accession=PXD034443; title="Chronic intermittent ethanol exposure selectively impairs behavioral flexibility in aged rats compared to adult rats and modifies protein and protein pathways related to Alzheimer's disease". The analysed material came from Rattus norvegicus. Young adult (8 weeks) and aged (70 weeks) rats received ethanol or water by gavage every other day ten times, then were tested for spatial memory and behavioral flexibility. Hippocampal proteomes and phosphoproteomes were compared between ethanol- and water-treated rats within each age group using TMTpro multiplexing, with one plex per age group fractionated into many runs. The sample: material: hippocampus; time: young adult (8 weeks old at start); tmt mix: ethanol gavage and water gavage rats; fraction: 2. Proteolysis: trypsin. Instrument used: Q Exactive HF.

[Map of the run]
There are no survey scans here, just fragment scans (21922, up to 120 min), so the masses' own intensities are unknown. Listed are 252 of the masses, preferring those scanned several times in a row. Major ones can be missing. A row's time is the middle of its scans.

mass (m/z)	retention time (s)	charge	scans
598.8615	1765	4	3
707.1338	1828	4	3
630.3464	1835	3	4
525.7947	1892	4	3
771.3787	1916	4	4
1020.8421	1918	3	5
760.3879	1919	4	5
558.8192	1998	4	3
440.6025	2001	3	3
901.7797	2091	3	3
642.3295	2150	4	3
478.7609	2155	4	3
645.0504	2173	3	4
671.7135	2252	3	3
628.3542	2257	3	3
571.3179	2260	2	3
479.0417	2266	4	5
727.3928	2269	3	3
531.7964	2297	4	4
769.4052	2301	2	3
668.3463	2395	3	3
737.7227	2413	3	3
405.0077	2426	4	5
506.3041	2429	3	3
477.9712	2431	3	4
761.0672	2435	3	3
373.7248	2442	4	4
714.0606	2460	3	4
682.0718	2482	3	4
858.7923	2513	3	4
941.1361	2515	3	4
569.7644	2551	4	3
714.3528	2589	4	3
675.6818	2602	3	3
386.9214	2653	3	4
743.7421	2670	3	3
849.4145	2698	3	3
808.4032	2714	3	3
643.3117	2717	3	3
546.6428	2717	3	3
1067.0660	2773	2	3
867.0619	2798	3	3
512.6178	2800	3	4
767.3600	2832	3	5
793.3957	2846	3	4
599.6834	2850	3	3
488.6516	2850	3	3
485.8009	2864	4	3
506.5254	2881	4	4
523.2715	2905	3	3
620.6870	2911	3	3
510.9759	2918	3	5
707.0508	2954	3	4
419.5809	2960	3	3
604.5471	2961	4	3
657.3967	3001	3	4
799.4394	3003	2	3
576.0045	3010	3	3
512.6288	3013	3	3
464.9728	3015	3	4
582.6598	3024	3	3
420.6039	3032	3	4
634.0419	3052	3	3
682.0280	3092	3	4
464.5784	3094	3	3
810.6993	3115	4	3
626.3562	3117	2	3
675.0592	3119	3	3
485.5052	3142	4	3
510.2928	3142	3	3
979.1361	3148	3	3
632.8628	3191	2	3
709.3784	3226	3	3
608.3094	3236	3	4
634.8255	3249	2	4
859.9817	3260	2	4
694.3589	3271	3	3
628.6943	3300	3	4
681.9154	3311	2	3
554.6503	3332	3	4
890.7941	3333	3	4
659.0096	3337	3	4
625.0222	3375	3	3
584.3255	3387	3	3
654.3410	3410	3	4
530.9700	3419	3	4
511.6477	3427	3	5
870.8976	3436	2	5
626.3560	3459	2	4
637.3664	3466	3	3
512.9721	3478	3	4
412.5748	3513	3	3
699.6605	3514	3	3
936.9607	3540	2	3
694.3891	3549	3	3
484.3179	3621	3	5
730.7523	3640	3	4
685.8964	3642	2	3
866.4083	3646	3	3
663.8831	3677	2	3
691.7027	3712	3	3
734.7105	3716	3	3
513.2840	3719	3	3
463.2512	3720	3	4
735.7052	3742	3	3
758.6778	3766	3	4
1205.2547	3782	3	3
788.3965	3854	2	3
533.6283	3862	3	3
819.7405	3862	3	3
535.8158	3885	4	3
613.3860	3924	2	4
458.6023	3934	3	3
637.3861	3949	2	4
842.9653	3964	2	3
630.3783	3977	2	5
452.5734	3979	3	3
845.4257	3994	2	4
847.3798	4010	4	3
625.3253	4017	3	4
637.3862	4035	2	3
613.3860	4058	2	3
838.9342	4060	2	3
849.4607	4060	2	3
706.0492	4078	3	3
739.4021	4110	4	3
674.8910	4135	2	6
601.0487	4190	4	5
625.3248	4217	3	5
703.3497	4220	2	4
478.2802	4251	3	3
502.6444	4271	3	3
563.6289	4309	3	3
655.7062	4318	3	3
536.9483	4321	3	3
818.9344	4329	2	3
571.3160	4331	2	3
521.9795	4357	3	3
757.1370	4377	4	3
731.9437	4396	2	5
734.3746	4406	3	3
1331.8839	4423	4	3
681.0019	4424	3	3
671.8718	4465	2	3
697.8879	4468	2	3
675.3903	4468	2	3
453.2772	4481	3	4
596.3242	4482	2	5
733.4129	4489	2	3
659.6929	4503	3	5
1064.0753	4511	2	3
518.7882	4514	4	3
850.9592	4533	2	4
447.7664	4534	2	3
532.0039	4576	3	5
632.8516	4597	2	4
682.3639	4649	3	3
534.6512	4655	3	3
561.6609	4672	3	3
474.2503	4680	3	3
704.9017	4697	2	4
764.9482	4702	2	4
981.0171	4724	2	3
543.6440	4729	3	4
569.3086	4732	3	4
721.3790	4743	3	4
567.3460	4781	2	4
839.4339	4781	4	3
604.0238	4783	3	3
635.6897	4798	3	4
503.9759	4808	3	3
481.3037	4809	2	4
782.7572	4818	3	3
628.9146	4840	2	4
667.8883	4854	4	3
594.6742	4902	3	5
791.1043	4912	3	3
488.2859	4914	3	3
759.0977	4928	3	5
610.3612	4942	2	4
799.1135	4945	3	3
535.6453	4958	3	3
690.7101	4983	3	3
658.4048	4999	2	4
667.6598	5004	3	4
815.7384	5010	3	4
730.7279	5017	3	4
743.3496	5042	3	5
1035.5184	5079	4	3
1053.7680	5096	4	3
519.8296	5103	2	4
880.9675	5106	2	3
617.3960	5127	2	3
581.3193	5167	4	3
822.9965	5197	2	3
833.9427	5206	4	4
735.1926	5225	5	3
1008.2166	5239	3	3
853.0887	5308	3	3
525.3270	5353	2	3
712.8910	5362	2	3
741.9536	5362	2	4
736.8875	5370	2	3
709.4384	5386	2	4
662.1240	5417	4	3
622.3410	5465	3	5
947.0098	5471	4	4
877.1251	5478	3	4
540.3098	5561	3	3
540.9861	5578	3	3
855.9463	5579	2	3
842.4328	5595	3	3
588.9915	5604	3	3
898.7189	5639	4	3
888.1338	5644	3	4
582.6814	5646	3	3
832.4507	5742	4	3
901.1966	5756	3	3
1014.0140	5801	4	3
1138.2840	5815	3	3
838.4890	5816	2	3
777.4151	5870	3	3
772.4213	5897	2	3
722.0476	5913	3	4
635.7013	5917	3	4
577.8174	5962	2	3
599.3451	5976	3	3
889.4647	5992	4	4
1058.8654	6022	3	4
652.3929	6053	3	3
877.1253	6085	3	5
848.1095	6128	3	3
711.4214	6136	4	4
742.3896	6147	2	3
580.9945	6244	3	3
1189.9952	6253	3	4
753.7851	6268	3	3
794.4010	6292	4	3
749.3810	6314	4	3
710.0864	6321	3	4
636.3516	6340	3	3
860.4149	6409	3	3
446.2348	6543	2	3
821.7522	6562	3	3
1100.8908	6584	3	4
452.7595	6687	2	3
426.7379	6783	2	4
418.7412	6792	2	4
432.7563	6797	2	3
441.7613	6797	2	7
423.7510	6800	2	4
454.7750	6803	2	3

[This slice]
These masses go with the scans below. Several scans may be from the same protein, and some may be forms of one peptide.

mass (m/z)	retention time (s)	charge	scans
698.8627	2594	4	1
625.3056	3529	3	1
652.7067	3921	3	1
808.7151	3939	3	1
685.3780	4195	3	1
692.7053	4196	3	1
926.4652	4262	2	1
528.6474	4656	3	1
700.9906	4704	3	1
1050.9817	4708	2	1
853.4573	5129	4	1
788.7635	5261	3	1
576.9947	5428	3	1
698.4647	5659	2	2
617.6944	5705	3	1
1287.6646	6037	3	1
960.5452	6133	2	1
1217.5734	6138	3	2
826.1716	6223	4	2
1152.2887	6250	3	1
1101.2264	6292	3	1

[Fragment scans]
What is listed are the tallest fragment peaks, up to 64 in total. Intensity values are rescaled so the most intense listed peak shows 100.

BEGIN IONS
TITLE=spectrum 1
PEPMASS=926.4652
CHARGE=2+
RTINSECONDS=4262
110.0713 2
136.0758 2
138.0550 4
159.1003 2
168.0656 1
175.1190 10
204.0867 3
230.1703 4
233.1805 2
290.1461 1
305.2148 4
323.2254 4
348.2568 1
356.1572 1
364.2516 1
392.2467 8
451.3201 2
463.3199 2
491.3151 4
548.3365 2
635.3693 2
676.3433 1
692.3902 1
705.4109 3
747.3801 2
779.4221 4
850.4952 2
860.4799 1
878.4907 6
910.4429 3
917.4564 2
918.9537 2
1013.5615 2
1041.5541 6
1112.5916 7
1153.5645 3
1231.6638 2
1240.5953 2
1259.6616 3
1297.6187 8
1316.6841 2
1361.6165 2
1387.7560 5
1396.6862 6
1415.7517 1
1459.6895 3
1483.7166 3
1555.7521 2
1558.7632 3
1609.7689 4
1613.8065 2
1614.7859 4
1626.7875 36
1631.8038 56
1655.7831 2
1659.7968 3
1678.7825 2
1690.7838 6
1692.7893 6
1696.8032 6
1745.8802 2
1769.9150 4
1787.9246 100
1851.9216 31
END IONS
Peaks accounted for: imm. Y = 136.0758; y1 = 175.1190; y2 = 290.1461; tag ion = 305.2148; a1 = 364.2516; b1 = 392.2467; a2 = 463.3199; b2 = 491.3151; b3 = 548.3365; b4 = 635.3693; y6-CH4SO = 676.3433; b5 = 692.3902; y7-CH4SO = 747.3801; b6 = 779.4221; a7 = 850.4952; b7-H2O = 860.4799; b7 = 878.4907; y8-CH4SO = 910.4429; precursor-H2O^2 = 917.4564; a8 = 1013.5615; b8 = 1041.5541; b9 = 1112.5916; y11-CH4SO = 1153.5645; a10 = 1231.6638; y12-CH4SO = 1240.5953; b10 = 1259.6616; y13-CH4SO = 1297.6187; b11 = 1316.6841; y13 = 1361.6165; a12 = 1387.7560; y14-CH4SO = 1396.6862; b12 = 1415.7517; b14-CH4SO = 1613.8065; b14-H2O = 1659.7968; precursor = 1851.9216
Best hit: (tmtpro)-SVGSGSVYAFGVM(ox)DR
Probability correct: 99%
Protein: Proteasome subunit beta type-5 (Psmb5, P28075)

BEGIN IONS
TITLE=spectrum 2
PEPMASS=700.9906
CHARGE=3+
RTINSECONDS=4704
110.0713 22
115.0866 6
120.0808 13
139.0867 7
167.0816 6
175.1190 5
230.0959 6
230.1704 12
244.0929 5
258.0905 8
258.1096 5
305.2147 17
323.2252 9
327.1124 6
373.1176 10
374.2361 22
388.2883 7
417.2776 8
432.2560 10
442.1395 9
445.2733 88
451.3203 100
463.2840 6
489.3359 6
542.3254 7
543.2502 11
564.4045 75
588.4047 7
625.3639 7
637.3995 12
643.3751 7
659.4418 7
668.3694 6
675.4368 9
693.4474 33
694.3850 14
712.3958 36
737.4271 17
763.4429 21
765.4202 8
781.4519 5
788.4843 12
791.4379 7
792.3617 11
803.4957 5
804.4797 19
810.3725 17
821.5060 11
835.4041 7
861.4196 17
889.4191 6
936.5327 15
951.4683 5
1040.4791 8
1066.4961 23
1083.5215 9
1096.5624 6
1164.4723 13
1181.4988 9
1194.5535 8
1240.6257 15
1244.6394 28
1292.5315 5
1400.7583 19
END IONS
Peaks accounted for: internal PC(cam)-CO = 230.0959; internal DQ = 244.0929; internal PC(cam) = 258.0905; internal QE = 258.1096; tag ion = 305.2147; internal PC(cam)D = 373.1176; b2-H3PO4 = 445.2733; y1 = 451.3203; b3-H3PO4 = 542.3254; b2 = 543.2502; y2 = 564.4045; b4-H3PO4 = 643.3751; y3-H2O = 675.4368; y3 = 693.4474; y4-H2O = 803.4957; y4-NH3 = 804.4797; b5-H3PO4 = 810.3725; y4 = 821.5060; y5 = 936.5327; y6 = 1096.5624
Best hit: (tmtpro)-S(ph)APTS(ph)PC(cam)DQELK(tmtpro)
Probability correct: 98%
Protein: Protein kinase C epsilon type (Prkce, P09216)

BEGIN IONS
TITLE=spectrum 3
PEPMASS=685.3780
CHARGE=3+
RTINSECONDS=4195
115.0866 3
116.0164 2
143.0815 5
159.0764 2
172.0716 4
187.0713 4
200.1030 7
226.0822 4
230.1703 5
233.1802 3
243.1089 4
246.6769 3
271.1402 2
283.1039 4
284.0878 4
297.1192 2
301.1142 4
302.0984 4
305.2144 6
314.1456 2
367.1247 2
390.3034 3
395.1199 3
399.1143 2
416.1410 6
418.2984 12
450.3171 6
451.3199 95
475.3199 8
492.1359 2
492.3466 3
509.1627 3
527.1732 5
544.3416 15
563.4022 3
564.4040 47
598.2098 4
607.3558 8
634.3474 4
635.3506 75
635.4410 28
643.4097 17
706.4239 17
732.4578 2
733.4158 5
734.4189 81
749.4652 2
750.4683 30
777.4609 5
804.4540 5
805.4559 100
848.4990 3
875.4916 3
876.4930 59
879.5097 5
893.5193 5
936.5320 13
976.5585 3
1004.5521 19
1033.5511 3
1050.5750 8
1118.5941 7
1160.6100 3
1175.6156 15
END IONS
Peaks accounted for: internal AA-CO = 115.0866; internal AA = 143.0815; internal GE-CO = 159.0764; internal NG = 172.0716; internal GE = 187.0713; internal AQ = 200.1030; internal QN = 243.1089; internal AAQ = 271.1402; internal NGE-H2O = 283.1039; internal GED-H2O = 284.0878; internal NGE = 301.1142; internal GED = 302.0984; tag ion = 305.2144; internal AQN = 314.1456; a1 = 390.3034; internal NGED = 416.1410; b1 = 418.2984; y1 = 451.3199; b2 = 475.3199; y2 = 564.4040; a3 = 607.3558; b3 = 635.3506; y3 = 635.4410; a4 = 706.4239; y4-H2O = 732.4578; b4 = 734.4189; y4 = 750.4683; a5 = 777.4609; b5 = 805.4559; a6 = 848.4990; b6 = 876.4930; y5 = 879.5097; y6 = 936.5320; a7 = 976.5585; b7 = 1004.5521; y7-NH3 = 1033.5511; y7 = 1050.5750; b8 = 1118.5941; b9 = 1175.6156
Best hit: (tmtpro)-LGC(cam)VAAQNGEDAIK(tmtpro)
Probability correct: 99%
Protein: Protein kinase C epsilon type (Prkce, P09216)

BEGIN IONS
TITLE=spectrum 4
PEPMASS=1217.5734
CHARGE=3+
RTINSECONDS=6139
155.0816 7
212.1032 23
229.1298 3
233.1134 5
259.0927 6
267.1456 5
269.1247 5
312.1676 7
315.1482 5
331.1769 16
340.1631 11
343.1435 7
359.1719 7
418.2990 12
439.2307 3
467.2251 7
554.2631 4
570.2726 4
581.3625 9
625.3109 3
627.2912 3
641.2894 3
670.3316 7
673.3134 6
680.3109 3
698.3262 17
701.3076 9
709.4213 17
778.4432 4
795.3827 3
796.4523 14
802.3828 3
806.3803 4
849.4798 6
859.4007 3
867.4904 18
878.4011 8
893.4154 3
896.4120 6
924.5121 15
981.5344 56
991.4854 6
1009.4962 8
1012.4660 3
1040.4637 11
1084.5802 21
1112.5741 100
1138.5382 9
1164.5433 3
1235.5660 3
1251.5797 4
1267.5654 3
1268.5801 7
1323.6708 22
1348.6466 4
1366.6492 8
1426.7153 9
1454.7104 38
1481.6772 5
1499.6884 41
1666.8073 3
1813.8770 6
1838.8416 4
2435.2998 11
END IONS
Peaks accounted for: internal PG = 155.0816; internal PGG = 212.1032; y2 = 233.1134; internal EE = 259.0927; internal PGGG = 269.1247; internal PGGGA = 340.1631; internal GGMP = 343.1435; internal PGGF = 359.1719; b1 = 418.2990; internal PPSGGA = 467.2251; b2 = 581.3625; b3 = 709.4213; b4-H2O = 778.4432; b4 = 796.4523; y7 = 802.3828; b5-H2O = 849.4798; y8 = 859.4007; b5 = 867.4904; b6 = 924.5121; b7 = 981.5344; a8 = 1084.5802; b8 = 1112.5741; b11 = 1323.6708; a12 = 1426.7153; b12 = 1454.7104; y16-H2O = 1481.6772; y16 = 1499.6884; y21 = 1838.8416
Best hit: (tmtpro)-LYQSAGGMPGGMPGGFPGGGAPPSGGASSGPTIEEVD
Probability correct: 90%
Protein: Heat shock cognate 71 kDa protein (Hspa8, P63018)

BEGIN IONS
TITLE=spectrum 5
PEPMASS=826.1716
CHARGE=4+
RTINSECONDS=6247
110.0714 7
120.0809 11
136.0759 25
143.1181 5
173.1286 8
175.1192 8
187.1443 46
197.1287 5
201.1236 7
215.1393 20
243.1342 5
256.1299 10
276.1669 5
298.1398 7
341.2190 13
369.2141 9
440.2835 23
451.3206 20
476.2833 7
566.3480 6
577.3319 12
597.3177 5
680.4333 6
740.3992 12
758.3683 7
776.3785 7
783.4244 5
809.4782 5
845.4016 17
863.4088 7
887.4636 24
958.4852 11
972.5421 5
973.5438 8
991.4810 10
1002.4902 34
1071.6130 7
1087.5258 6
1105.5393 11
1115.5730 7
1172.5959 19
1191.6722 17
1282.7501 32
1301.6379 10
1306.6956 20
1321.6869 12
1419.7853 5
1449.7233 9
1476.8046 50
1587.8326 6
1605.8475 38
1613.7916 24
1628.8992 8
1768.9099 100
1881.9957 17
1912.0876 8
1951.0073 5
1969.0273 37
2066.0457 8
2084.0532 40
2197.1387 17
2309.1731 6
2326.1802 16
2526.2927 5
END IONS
Peaks accounted for: imm. F = 120.0809; imm. Y = 136.0759; y1 = 175.1192; y2 = 276.1669; y4 = 476.2833; y5 = 577.3319; y6 = 740.3992; y7 = 887.4636; y8 = 1002.4902; y9 = 1115.5730; y10 = 1172.5959; y11 = 1301.6379
Best hit: (tmtpro)-TLSSSTQASIEIDSLYEGIDFYTSITR
Probability correct: 90%
Protein: Heat shock cognate 71 kDa protein (Hspa8, P63018)

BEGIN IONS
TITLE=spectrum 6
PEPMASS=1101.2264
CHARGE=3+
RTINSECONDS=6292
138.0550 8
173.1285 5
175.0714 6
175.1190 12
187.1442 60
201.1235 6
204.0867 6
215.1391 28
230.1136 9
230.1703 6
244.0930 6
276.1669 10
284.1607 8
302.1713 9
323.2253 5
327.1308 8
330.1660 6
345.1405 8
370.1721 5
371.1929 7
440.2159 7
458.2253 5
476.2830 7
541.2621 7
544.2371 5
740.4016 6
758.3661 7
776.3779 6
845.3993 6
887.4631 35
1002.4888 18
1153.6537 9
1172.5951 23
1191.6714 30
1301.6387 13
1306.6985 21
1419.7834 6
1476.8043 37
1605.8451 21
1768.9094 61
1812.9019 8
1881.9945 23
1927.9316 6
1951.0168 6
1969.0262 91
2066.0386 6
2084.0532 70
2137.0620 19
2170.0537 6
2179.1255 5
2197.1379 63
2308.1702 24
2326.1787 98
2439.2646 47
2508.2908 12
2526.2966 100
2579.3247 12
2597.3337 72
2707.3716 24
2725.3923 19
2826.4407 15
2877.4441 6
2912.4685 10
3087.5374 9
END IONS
The same neutral mass as scan 5, in a different charge state. Recurring here: scan 5's y1, y2, y4, y6, y7, y8, y10 and y11.
Peaks accounted for: y1 = 175.1190; y2 = 276.1669; y4 = 476.2830; y6 = 740.4016; y7 = 887.4631; y8 = 1002.4888; y10 = 1172.5951; y11 = 1301.6387
Best hit: (tmtpro)-TLSSSTQASIEIDSLYEGIDFYTSITR
Probability correct: 90%
Protein: Heat shock cognate 71 kDa protein (Hspa8, P63018)

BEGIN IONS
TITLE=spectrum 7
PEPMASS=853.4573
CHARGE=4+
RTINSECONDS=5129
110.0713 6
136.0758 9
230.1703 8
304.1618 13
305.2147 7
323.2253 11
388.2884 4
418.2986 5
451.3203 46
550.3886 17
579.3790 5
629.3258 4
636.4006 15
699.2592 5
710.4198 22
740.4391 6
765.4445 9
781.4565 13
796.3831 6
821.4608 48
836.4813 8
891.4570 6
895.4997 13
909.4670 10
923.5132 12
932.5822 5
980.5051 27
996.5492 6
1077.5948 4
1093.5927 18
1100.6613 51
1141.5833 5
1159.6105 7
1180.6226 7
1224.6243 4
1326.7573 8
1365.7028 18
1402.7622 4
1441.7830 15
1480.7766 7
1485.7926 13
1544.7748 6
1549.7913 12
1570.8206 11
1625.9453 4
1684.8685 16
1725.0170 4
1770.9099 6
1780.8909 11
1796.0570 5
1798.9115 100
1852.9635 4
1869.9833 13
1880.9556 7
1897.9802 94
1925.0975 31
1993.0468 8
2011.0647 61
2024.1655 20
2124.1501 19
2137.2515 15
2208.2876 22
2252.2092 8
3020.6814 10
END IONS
Peaks accounted for: imm. Y = 136.0758; tag ion = 305.2147; y1 = 451.3203; y2 = 550.3886; internal PEDENN = 699.2592; y3 = 710.4198; y4 = 781.4565; y5 = 895.4997; y6 = 996.5492; b4 = 1100.6613; y7 = 1159.6105; b6 = 1326.7573; b7 = 1441.7830; b8 = 1570.8206; b9 = 1684.8685; a10 = 1770.9099; b10-H2O = 1780.8909; b10 = 1798.9115; a11 = 1869.9833; b11-NH3 = 1880.9556; b11 = 1897.9802; b12-H2O = 1993.0468; b12 = 2011.0647; b13 = 2124.1501; b14 = 2252.2092
Best hit: (tmtpro)-TDFK(tmtpro)PEDENNVLIQYTNAC(cam)VK(tmtpro)
Probability correct: 99%
Protein: Exocyst complex component 5 (Exoc5, P97878)

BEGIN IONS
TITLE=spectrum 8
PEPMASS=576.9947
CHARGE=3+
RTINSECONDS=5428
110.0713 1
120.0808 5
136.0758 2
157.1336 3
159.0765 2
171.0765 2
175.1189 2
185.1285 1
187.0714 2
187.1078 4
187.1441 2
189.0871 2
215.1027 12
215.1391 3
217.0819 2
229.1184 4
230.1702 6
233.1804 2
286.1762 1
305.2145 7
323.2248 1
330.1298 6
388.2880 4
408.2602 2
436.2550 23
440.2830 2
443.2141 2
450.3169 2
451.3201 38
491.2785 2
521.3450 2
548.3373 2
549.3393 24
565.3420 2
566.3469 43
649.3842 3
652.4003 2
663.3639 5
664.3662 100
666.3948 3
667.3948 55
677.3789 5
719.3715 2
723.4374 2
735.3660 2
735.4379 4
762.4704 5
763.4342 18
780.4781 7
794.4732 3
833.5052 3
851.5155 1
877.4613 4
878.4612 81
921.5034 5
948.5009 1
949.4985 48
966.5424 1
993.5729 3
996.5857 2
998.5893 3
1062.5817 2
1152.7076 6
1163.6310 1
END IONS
Peaks accounted for: internal AL-CO = 157.1336; internal DA-CO = 159.0765; internal AL = 185.1285; internal DA = 187.0714; internal DV-CO = 187.1078; internal LT-CO = 187.1441; internal TD-CO = 189.0871; internal DV = 215.1027; internal LT = 215.1391; internal TD = 217.0819; internal ID = 229.1184; internal ALT = 286.1762; tag ion = 305.2145; internal DVD = 330.1298; a1 = 408.2602; b1 = 436.2550; internal IDVD = 443.2141; y1 = 451.3201; a2 = 521.3450; y2-H2O = 548.3373; b2 = 549.3393; y2 = 566.3469; y3-H2O = 649.3842; b3 = 664.3662; y3 = 667.3948; a4 = 735.4379; y4-H2O = 762.4704; b4 = 763.4342; y4 = 780.4781; y5-H2O = 833.5052; y5 = 851.5155; b5 = 878.4612; a6 = 921.5034; b6 = 949.4985; y6 = 966.5424; b7 = 1062.5817; b8 = 1163.6310
Best hit: (tmtpro)-MIDVDALTDK(tmtpro)
Probability correct: 99%
Protein: Xaa-Pro aminopeptidase 1 (Xpnpep1, O54975)

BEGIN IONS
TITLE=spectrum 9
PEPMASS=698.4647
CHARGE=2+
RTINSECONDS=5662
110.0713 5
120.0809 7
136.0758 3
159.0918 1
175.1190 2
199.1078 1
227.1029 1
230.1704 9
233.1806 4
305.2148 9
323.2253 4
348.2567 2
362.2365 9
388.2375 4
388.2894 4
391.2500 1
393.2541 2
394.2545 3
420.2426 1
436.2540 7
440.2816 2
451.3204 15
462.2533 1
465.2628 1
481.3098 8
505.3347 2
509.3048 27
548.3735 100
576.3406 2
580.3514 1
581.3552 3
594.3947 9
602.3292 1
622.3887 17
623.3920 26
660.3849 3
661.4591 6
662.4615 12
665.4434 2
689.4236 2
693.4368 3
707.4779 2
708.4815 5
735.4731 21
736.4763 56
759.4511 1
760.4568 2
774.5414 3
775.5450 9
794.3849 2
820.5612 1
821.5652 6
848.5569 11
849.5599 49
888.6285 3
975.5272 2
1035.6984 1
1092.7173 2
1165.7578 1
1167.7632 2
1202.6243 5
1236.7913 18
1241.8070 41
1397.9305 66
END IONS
Peaks accounted for: imm. F = 120.0809; tag ion = 305.2148; b1 = 362.2365; y1 = 451.3204; a2 = 481.3098; b2 = 509.3048; y2 = 548.3735; a3 = 594.3947; b3 = 622.3887; y3 = 661.4591; a4 = 707.4779; b4 = 735.4731; y4 = 774.5414; a5 = 820.5612; b5 = 848.5569
Best hit: (tmtpro)-GFILLPK(tmtpro)
Probability correct: 99%
Protein: Coronin-7 (Coro7, O35828)

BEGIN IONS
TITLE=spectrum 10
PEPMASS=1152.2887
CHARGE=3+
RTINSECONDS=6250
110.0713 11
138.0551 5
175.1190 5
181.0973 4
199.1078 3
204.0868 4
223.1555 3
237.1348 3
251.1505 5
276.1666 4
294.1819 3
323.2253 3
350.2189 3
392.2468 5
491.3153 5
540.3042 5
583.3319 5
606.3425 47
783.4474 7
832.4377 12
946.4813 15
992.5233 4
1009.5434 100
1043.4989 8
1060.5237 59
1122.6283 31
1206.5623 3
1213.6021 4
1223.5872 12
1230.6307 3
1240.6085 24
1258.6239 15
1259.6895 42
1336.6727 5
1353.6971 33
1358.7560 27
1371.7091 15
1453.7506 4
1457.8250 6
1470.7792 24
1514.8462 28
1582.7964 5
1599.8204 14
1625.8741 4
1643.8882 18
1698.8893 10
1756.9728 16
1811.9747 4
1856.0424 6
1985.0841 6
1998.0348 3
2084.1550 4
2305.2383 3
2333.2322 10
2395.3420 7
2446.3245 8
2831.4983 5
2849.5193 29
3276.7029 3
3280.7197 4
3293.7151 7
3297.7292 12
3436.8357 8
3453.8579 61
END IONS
Peaks accounted for: imm. H = 110.0713; y1 = 175.1190; internal PT-H2O = 181.0973; internal PT = 199.1078; internal HL-CO = 223.1555; internal VH = 237.1348; internal HL = 251.1505; internal VHL = 350.2189; b1 = 392.2468; b2 = 491.3153; internal PTLVE = 540.3042; y5 = 583.3319; b3 = 606.3425; y7 = 783.4474; b5 = 832.4377; b6 = 946.4813; y9-NH3 = 992.5233; y9 = 1009.5434; b7-NH3 = 1043.4989; b7 = 1060.5237; y10 = 1122.6283; a9 = 1230.6307; b9-H2O = 1240.6085; b9 = 1258.6239; y11 = 1259.6895; b10-H2O = 1353.6971; y12 = 1358.7560; b10 = 1371.7091; b11-NH3 = 1453.7506; y13 = 1457.8250; b11 = 1470.7792; y14 = 1514.8462; b12-NH3 = 1582.7964; b12 = 1599.8204; y15-H2O = 1625.8741; y15 = 1643.8882; b13 = 1698.8893; y16 = 1756.9728; b14 = 1811.9747; y17 = 1856.0424; y18 = 1985.0841; b16 = 1998.0348; y19 = 2084.1550; a19 = 2305.2383; b19 = 2333.2322; y22 = 2395.3420; b20 = 2446.3245; y26-H2O = 2831.4983; y26 = 2849.5193; b28 = 3280.7197
Best hit: (tmtpro)-SVDPENNPTLVEVLEGVVHLPETVHTAVR
Probability correct: 99%
Protein: Transportin 3 (Tnpo3, D4AAM0)

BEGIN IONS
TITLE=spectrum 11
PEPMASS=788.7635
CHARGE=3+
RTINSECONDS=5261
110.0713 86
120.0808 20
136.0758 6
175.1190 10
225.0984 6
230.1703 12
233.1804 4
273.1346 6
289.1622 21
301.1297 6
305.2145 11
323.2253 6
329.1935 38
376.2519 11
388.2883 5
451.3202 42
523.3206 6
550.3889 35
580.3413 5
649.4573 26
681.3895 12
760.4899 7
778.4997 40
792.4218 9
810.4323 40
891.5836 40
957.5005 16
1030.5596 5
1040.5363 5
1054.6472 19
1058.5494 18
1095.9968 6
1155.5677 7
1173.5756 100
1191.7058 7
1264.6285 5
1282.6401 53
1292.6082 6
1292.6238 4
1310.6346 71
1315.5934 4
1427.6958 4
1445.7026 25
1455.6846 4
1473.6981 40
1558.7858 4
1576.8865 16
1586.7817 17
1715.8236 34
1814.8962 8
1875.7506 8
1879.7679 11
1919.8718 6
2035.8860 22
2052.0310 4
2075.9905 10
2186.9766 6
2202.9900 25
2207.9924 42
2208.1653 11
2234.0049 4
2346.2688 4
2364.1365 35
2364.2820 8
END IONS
Peaks accounted for: imm. H = 110.0713; imm. F = 120.0808; imm. Y = 136.0758; internal HY-CO = 273.1346; internal HY = 301.1297; tag ion = 305.2145; b1 = 376.2519; y1 = 451.3202; b2 = 523.3206; y2 = 550.3889; b3 = 580.3413; y3 = 649.4573; b4 = 681.3895; y4-H2O = 760.4899; y4 = 778.4997; b5-H2O = 792.4218; b5 = 810.4323; y5 = 891.5836; b6 = 957.5005; a7 = 1030.5596; b7-H2O = 1040.5363; y6 = 1054.6472; b7 = 1058.5494; b8-H2O = 1155.5677; b8 = 1173.5756; y7 = 1191.7058; a9 = 1282.6401; b9-H2O = 1292.6238; b9 = 1310.6346; a10 = 1445.7026; b10-H2O = 1455.6846; b10 = 1473.6981; a11 = 1558.7858; b11 = 1586.7817; b12 = 1715.8236; b13 = 1814.8962; precursor = 2364.2820
Best hit: (tmtpro)-AFGTEFTDHYIEVVK(tmtpro)
Probability correct: 99%
Protein: Atypical kinase COQ8B, mitochondrial (Coq8b, Q6AY19)

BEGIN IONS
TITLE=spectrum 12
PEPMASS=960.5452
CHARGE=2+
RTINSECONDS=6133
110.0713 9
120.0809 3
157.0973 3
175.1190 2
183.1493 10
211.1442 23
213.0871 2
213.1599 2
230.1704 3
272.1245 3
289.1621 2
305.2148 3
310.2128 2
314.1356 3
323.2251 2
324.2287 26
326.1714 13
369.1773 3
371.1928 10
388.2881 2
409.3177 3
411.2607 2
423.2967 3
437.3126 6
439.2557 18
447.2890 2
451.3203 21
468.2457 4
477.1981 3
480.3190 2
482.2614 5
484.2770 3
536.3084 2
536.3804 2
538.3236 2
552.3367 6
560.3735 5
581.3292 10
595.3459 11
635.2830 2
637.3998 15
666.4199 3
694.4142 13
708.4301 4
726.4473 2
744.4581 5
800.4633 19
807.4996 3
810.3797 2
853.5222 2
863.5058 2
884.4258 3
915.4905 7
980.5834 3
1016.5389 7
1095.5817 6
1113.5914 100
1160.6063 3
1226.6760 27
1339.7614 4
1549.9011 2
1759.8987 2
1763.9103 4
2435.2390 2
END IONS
Peaks accounted for: b2 = 157.0973; internal PL-CO = 183.1493; internal PL = 211.1442; internal DP = 213.0871; internal GVD = 272.1245; tag ion = 305.2148; internal PTD = 314.1356; internal PLI = 324.2287; internal DPL = 326.1714; internal GVDP = 369.1773; b4 = 371.1928; internal PLII = 437.3126; internal DPLI = 439.2557; y1 = 451.3203; b5 = 468.2457; internal PTDY = 477.1981; b6 = 581.3292; y2 = 637.3998; a7 = 666.4199; b7 = 694.4142; y3 = 800.4633; b8 = 807.4996; y4 = 915.4905; y5 = 1016.5389; y6-H2O = 1095.5817; y6 = 1113.5914; y7 = 1226.6760; y8 = 1339.7614; y10 = 1549.9011
Best hit: VGVDPLIIPTDYWK(tmtpro)
Probability correct: 99%
Protein: Xaa-Pro aminopeptidase 1 (Xpnpep1, O54975)

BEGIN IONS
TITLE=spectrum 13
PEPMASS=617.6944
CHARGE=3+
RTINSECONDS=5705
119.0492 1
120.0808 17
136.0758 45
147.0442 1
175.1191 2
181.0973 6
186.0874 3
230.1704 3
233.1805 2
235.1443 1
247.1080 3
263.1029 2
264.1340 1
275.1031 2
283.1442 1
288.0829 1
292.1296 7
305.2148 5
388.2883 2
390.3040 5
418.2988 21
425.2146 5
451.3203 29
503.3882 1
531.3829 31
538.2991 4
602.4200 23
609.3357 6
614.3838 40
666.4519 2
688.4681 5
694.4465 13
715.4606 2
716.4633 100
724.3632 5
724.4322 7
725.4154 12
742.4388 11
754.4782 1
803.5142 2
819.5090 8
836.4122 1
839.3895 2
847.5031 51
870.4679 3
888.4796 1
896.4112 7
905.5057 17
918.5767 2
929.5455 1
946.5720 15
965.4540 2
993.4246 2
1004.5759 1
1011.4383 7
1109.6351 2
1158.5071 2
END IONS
Peaks accounted for: imm. Y = 136.0758; internal AN = 186.0874; internal YQ-CO = 264.1340; internal YQ = 292.1296; tag ion = 305.2148; a1 = 390.3040; b1 = 418.2988; y1 = 451.3203; a2 = 503.3882; b2 = 531.3829; b3 = 602.4200; y2 = 614.3838; a4 = 688.4681; b4 = 716.4633; y3-H2O = 724.4322; y3-NH3 = 725.4154; y3 = 742.4388; a5 = 819.5090; b5 = 847.5031; y4-NH3 = 888.4796; y4 = 905.5057; a6 = 918.5767; b6-NH3 = 929.5455; b6 = 946.5720; y5 = 1004.5759; b7 = 1109.6351
Best hit: (tmtpro)-LLANMVYQYK(tmtpro)
Probability correct: 99%
Protein: Proteasome subunit beta type-5 (Psmb5, P28075)

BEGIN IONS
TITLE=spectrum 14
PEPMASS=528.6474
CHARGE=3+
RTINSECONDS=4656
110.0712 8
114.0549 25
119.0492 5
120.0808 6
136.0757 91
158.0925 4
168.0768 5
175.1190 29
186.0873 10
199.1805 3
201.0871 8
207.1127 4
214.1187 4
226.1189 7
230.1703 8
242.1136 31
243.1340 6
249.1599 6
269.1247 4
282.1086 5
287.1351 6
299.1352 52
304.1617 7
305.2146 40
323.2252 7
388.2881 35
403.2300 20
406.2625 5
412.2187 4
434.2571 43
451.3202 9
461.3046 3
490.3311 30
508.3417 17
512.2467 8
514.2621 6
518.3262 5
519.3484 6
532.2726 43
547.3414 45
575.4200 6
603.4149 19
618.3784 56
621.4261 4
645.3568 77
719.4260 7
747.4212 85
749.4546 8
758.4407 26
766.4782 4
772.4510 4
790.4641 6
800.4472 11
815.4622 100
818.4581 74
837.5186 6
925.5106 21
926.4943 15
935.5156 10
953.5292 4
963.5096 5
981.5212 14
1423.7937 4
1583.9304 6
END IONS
Peaks accounted for: none
Best hit: none found

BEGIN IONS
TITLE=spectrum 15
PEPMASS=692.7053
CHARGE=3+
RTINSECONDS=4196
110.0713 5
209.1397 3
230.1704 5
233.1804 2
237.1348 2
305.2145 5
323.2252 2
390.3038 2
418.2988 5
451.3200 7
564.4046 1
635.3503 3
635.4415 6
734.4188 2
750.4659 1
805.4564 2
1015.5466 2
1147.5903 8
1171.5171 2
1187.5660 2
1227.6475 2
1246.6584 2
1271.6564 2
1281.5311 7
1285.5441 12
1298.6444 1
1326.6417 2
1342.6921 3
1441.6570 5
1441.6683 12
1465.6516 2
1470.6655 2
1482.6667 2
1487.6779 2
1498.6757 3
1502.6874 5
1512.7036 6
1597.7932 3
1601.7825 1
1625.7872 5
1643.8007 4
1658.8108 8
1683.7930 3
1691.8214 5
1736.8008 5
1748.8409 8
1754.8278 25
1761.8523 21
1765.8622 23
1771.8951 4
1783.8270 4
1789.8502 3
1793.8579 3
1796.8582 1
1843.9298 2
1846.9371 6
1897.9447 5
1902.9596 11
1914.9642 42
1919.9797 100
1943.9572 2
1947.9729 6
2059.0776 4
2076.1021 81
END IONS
Peaks accounted for: tag ion = 305.2145; a1 = 390.3038; b1 = 418.2988; y1 = 451.3200; y2 = 564.4046; b3 = 635.3503; y3 = 635.4415; b4 = 734.4188; y4 = 750.4659; b5 = 805.4564; y9 = 1271.6564; a10 = 1298.6444; b10 = 1326.6417; y10 = 1342.6921; b11 = 1441.6683; b12 = 1512.7036; a13 = 1597.7932; y12 = 1601.7825; b13 = 1625.7872; y13 = 1658.8108; precursor = 2076.1021
Best hit: (tmtpro)-LGC(cam)VAAQNGEDAIK(tmtpro) plus a sodium ion in place of a proton (+21.982 Da), site not determined
Probability correct: 40%
Alternatives: something unlisted - 60%
Protein: Protein kinase C epsilon type (Prkce, P09216), if the peptide is right

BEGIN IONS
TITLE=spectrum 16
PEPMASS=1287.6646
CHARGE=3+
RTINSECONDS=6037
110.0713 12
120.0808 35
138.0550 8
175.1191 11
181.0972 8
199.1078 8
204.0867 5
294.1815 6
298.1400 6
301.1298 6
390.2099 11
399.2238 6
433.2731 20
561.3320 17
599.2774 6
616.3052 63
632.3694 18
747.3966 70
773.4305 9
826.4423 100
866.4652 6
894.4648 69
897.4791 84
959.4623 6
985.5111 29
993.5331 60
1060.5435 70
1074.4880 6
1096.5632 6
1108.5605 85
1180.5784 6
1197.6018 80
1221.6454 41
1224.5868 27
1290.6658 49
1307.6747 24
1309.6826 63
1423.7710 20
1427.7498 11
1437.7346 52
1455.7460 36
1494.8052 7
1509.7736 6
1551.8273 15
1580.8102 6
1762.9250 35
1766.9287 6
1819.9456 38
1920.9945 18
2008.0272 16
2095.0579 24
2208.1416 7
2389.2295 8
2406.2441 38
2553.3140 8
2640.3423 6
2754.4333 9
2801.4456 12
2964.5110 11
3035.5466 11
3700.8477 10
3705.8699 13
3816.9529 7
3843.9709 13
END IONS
Peaks accounted for: imm. H = 110.0713; imm. F = 120.0808; y1 = 175.1191; internal PT-H2O = 181.0972; internal PT = 199.1078; internal HY = 301.1298; y3 = 390.2099; internal PTIS = 399.2238; b1 = 433.2731; b2 = 561.3320; y5-NH3 = 599.2774; y5 = 616.3052; b3 = 632.3694; b4 = 747.3966; y7 = 826.4423; a5 = 866.4652; b5 = 894.4648; y8 = 897.4791; b6 = 993.5331; y9 = 1060.5435; b7 = 1108.5605; y10-NH3 = 1180.5784; y10 = 1197.6018; b8 = 1221.6454; b9-H2O = 1290.6658; y12 = 1423.7710; a10 = 1427.7498; b10-H2O = 1437.7346; b10 = 1455.7460; y13 = 1494.8052; b26-NH3^2 = 1509.7736; y14 = 1551.8273; y16 = 1762.9250; b13 = 1766.9287; y17 = 1819.9456; y18 = 1920.9945; y19 = 2008.0272; y20 = 2095.0579; y21 = 2208.1416; y23-NH3 = 2389.2295; y23 = 2406.2441; y24 = 2553.3140; y25 = 2640.3423; b24 = 2801.4456; b25 = 2964.5110; b26 = 3035.5466
Best hit: (tmtpro)-QQADFVDLSFPTISSTGPNGAIIHYAPIPETNR
Probability correct: 99%
Protein: Xaa-Pro aminopeptidase 1 (Xpnpep1, O54975)

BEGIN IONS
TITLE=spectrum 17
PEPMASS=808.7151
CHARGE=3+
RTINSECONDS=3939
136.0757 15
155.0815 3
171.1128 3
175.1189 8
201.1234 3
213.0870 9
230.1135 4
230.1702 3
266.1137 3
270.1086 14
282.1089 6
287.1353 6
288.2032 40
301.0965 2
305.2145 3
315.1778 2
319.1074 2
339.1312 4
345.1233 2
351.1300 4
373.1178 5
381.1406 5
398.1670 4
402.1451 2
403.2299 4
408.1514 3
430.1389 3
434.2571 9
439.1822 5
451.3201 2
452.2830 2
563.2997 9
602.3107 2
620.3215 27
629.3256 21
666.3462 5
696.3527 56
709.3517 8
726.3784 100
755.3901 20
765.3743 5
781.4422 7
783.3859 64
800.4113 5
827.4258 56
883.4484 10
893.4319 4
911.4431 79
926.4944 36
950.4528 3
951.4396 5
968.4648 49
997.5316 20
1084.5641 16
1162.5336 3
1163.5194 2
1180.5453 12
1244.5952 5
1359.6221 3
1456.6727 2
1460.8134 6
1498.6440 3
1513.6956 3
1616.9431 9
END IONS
Peaks accounted for: imm. Y = 136.0757; internal GP = 155.0815; internal AV = 171.1128; y1 = 175.1189; internal VT = 201.1234; internal PD = 213.0870; internal GPD = 270.1086; y2 = 288.2032; internal C(cam)SA-H2O = 301.0965; tag ion = 305.2145; internal C(cam)SA = 319.1074; internal PDC(cam) = 373.1178; internal QGPD = 398.1670; y3 = 403.2299; internal GPDC(cam) = 430.1389; b1 = 434.2571; internal PPED = 439.1822; b2 = 563.2997; b3-H2O = 602.3107; b3 = 620.3215; y5 = 629.3256; y6-NH3 = 709.3517; y6 = 726.3784; a4 = 755.3901; b4-H2O = 765.3743; b4 = 783.3859; y7 = 827.4258; a5 = 883.4484; b5-H2O = 893.4319; b5 = 911.4431; y8 = 926.4944; b6-H2O = 950.4528; b6-NH3 = 951.4396; b6 = 968.4648; y9 = 997.5316; y10 = 1084.5641; b8-H2O = 1162.5336; b8-NH3 = 1163.5194; b8 = 1180.5453; y11 = 1244.5952; y12 = 1359.6221; y13 = 1456.6727; b11 = 1498.6440; y14 = 1513.6956
Best hit: (tmtpro)-EEGYQGPDC(cam)SAVTPPEDLR
Probability correct: 99%
Protein: Tenascin-R (Tnr, Q05546)

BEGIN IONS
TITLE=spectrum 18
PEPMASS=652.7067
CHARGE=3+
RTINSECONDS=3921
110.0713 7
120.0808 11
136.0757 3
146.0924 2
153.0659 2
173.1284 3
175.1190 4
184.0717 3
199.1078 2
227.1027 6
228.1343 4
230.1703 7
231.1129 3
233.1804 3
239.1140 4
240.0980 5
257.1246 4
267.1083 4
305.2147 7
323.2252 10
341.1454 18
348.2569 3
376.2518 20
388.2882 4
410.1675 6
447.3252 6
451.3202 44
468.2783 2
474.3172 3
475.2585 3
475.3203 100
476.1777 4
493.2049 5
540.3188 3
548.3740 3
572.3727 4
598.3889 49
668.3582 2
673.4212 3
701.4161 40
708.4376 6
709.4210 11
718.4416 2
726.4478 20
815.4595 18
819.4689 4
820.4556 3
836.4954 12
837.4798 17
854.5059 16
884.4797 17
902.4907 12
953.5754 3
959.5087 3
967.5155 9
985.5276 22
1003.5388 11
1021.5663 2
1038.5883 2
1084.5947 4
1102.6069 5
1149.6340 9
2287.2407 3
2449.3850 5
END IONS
Peaks accounted for: imm. F = 120.0808; internal PE-CO = 199.1078; internal PE = 227.1027; internal VQ = 228.1343; internal QQ = 257.1246; tag ion = 305.2147; internal PEN = 341.1454; a1 = 348.2569; b1 = 376.2518; a2 = 447.3252; y1 = 451.3202; b2 = 475.3203; b3 = 572.3727; y2 = 598.3889; a4 = 673.4212; b4 = 701.4161; y3-H2O = 708.4376; y3-NH3 = 709.4210; y3 = 726.4478; b5 = 815.4595; y4-H2O = 836.4954; y4-NH3 = 837.4798; y4 = 854.5059; b6-H2O = 884.4797; b6 = 902.4907; y5 = 953.5754; b7-H2O = 985.5276; b7 = 1003.5388; b8-H2O = 1084.5947; b8 = 1102.6069
Best hit: (tmtpro)-AVPENSTVQQFK(tmtpro)
Probability correct: 99%
Protein: Ubiquilin 2 (Ubqln2, D4AA63)

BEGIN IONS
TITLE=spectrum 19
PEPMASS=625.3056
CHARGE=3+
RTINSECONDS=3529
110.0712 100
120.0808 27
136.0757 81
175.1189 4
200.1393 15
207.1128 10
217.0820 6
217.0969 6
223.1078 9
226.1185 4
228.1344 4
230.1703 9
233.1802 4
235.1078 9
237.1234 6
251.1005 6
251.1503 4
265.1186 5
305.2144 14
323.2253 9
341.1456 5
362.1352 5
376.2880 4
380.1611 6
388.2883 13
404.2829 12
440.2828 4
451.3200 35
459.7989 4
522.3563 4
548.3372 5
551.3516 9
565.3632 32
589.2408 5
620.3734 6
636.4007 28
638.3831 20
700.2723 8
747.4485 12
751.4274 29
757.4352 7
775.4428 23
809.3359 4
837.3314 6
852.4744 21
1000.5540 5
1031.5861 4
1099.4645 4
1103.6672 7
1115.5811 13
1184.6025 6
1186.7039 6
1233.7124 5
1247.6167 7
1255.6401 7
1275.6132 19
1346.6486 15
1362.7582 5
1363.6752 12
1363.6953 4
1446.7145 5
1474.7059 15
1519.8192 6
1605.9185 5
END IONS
Peaks accounted for: imm. H = 110.0712; imm. F = 120.0808; tag ion = 305.2144; internal PQD = 341.1456; a1 = 376.2880; b1 = 404.2829; b2 = 551.3516; b3-H2O = 620.3734; b3 = 638.3831; internal PQDC(cam)AQ = 700.2723; a4 = 747.4485; b4-H2O = 757.4352; b4 = 775.4428; b6 = 1000.5540; y9 = 1099.4645; b7 = 1115.5811; a8 = 1247.6167; b8 = 1275.6132; b9 = 1346.6486; a10 = 1446.7145; b10 = 1474.7059
Best hit: (tmtpro)-VFSHPQDC(cam)AQHLM
Probability correct: 99%
Protein: Tenascin-R (Tnr, Q05546)

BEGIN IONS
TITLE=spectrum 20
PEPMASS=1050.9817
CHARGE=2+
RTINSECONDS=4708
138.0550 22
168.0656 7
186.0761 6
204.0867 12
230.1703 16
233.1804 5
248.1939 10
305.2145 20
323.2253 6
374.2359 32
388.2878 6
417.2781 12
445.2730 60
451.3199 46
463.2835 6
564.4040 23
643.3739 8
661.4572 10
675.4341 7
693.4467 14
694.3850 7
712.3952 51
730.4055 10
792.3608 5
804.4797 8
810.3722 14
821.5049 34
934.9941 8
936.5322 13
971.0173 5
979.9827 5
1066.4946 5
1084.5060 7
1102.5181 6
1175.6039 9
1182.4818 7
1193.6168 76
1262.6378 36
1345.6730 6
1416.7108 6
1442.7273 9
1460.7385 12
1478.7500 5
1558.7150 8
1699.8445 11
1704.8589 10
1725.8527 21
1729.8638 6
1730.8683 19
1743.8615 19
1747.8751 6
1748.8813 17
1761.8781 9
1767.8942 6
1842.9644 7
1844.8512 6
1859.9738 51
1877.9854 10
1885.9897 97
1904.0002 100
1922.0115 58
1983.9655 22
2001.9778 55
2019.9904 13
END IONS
The same neutral mass as scan 2, in a different charge state and at about the same time. The peaks in common include scan 2's y1, y2, y3, y4 and y5.
Peaks accounted for: tag ion = 305.2145; b2-H3PO4 = 445.2730; y1 = 451.3199; y2 = 564.4040; b4-H3PO4 = 643.3739; y3-H2O = 675.4341; y3 = 693.4467; y4-NH3 = 804.4797; b5-H3PO4 = 810.3722; y4 = 821.5049; y5 = 936.5322; y7-H2O = 1175.6039; b8-H3PO4 = 1182.4818; y7 = 1193.6168; y8-H3PO4 = 1262.6378; y10-H3PO4 = 1460.7385; y10 = 1558.7150
Best hit: (tmtpro)-S(ph)APTS(ph)PC(cam)DQELK(tmtpro)
Probability correct: 98%
Protein: Protein kinase C epsilon type (Prkce, P09216)

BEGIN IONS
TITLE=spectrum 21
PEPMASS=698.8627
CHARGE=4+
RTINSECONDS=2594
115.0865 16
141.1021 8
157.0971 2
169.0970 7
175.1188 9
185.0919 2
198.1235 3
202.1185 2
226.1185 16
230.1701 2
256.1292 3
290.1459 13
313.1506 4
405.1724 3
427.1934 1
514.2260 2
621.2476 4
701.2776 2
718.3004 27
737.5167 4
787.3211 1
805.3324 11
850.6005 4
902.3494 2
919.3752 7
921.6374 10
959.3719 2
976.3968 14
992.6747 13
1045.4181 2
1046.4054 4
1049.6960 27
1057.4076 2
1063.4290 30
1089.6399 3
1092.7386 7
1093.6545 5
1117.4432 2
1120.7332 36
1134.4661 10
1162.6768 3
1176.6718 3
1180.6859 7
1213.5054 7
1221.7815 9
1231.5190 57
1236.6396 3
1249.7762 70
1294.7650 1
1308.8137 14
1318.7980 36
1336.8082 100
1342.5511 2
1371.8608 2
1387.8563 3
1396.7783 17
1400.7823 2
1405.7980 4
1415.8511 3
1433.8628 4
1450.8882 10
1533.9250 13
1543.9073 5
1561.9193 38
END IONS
Peaks accounted for: internal PA-CO = 141.1021; internal SP-CO = 157.0971; internal PA = 169.0970; y1 = 175.1188; internal SP = 185.0919; internal PQ-CO = 198.1235; internal PQ = 226.1185; internal PAS = 256.1292; y2 = 290.1459; internal SPQ = 313.1506; y3 = 405.1724; internal PASGN = 427.1934; internal PASGNS = 514.2260; y5 = 621.2476; y6-NH3 = 701.2776; y6 = 718.3004; b1 = 737.5167; y7-H2O = 787.3211; y7 = 805.3324; b2 = 850.6005; y8-NH3 = 902.3494; y8 = 919.3752; b3 = 921.6374; y9-NH3 = 959.3719; y9 = 976.3968; b4 = 992.6747; y10-H2O = 1045.4181; y10-NH3 = 1046.4054; b5 = 1049.6960; y10 = 1063.4290; a6 = 1092.7386; y11-NH3 = 1117.4432; b6 = 1120.7332; y11 = 1134.4661; y12-H2O = 1213.5054; a7 = 1221.7815; y12 = 1231.5190; b7 = 1249.7762; a8 = 1308.8137; b8-H2O = 1318.7980; b8 = 1336.8082; y13-NH3 = 1342.5511; b9-H2O = 1415.8511; b9 = 1433.8628; a10 = 1533.9250; b10-H2O = 1543.9073; b10 = 1561.9193
Best hit: (tmtpro)-K(tmtpro)LAAGAESPQPASGNSPSEDDR
Probability correct: 99%
Protein: Protein kinase C epsilon type (Prkce, P09216)

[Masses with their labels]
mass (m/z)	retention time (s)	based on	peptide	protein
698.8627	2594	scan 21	(tmtpro)-K(tmtpro)LAAGAESPQPASGNSPSEDDR	Prkce
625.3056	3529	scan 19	(tmtpro)-VFSHPQDC(cam)AQHLM	Tnr
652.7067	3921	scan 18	(tmtpro)-AVPENSTVQQFK(tmtpro)	Ubqln2
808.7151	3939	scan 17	(tmtpro)-EEGYQGPDC(cam)SAVTPPEDLR	Tnr
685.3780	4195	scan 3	(tmtpro)-LGC(cam)VAAQNGEDAIK(tmtpro)	Prkce
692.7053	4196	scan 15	(tmtpro)-LGC(cam)VAAQNGEDAIK(tmtpro) plus a sodium ion in place of a proton (+21.982 Da), site not determined (only a guess)	Prkce, if the peptide is right
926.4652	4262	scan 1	(tmtpro)-SVGSGSVYAFGVM(ox)DR	Psmb5
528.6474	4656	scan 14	not assigned	-
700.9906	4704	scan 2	(tmtpro)-S(ph)APTS(ph)PC(cam)DQELK(tmtpro)	Prkce
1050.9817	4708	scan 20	(tmtpro)-S(ph)APTS(ph)PC(cam)DQELK(tmtpro)	Prkce
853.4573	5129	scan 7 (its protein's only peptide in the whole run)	(tmtpro)-TDFK(tmtpro)PEDENNVLIQYTNAC(cam)VK(tmtpro)	Exoc5 (rests on one peptide)
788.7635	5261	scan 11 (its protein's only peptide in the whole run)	(tmtpro)-AFGTEFTDHYIEVVK(tmtpro)	Coq8b (rests on one peptide)
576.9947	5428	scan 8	(tmtpro)-MIDVDALTDK(tmtpro)	Xpnpep1
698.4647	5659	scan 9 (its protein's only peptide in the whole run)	(tmtpro)-GFILLPK(tmtpro)	Coro7 (rests on one peptide)
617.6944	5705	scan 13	(tmtpro)-LLANMVYQYK(tmtpro)	Psmb5
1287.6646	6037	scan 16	(tmtpro)-QQADFVDLSFPTISSTGPNGAIIHYAPIPETNR	Xpnpep1
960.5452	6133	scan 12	VGVDPLIIPTDYWK(tmtpro)	Xpnpep1
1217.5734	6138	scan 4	(tmtpro)-LYQSAGGMPGGMPGGFPGGGAPPSGGASSGPTIEEVD	Hspa8
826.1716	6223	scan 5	(tmtpro)-TLSSSTQASIEIDSLYEGIDFYTSITR	Hspa8
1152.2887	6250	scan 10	(tmtpro)-SVDPENNPTLVEVLEGVVHLPETVHTAVR	Tnpo3
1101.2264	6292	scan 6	(tmtpro)-TLSSSTQASIEIDSLYEGIDFYTSITR	Hspa8

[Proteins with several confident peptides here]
- Scans 1 and 13: 2 peptides of Proteasome subunit beta type-5 (Psmb5, P28075). These scans cover residues 141-150 and 186-200 of its 263 residues.
- Scans 2, 3, 20 and 21: 3 peptides of Protein kinase C epsilon type (Prkce, P09216). These scans cover residues 322-343, 346-357 and 650-663 of its 737 residues. Scan 15 may belong here too.
- Scans 4, 5 and 6: 2 peptides of Heat shock cognate 71 kDa protein (Hspa8, P63018). These scans cover residues 273-299 and 610-646 of its 646 residues.
- Scans 8, 12 and 16: 3 peptides of Xaa-Pro aminopeptidase 1 (Xpnpep1, O54975). These scans cover residues 117-130, 372-404 and 571-580 of its 623 residues.
- Scans 17 and 19: 2 peptides of Tenascin-R (Tnr, Q05546). These scans cover residues 315-333 and 1129-1141 of its 1356 residues.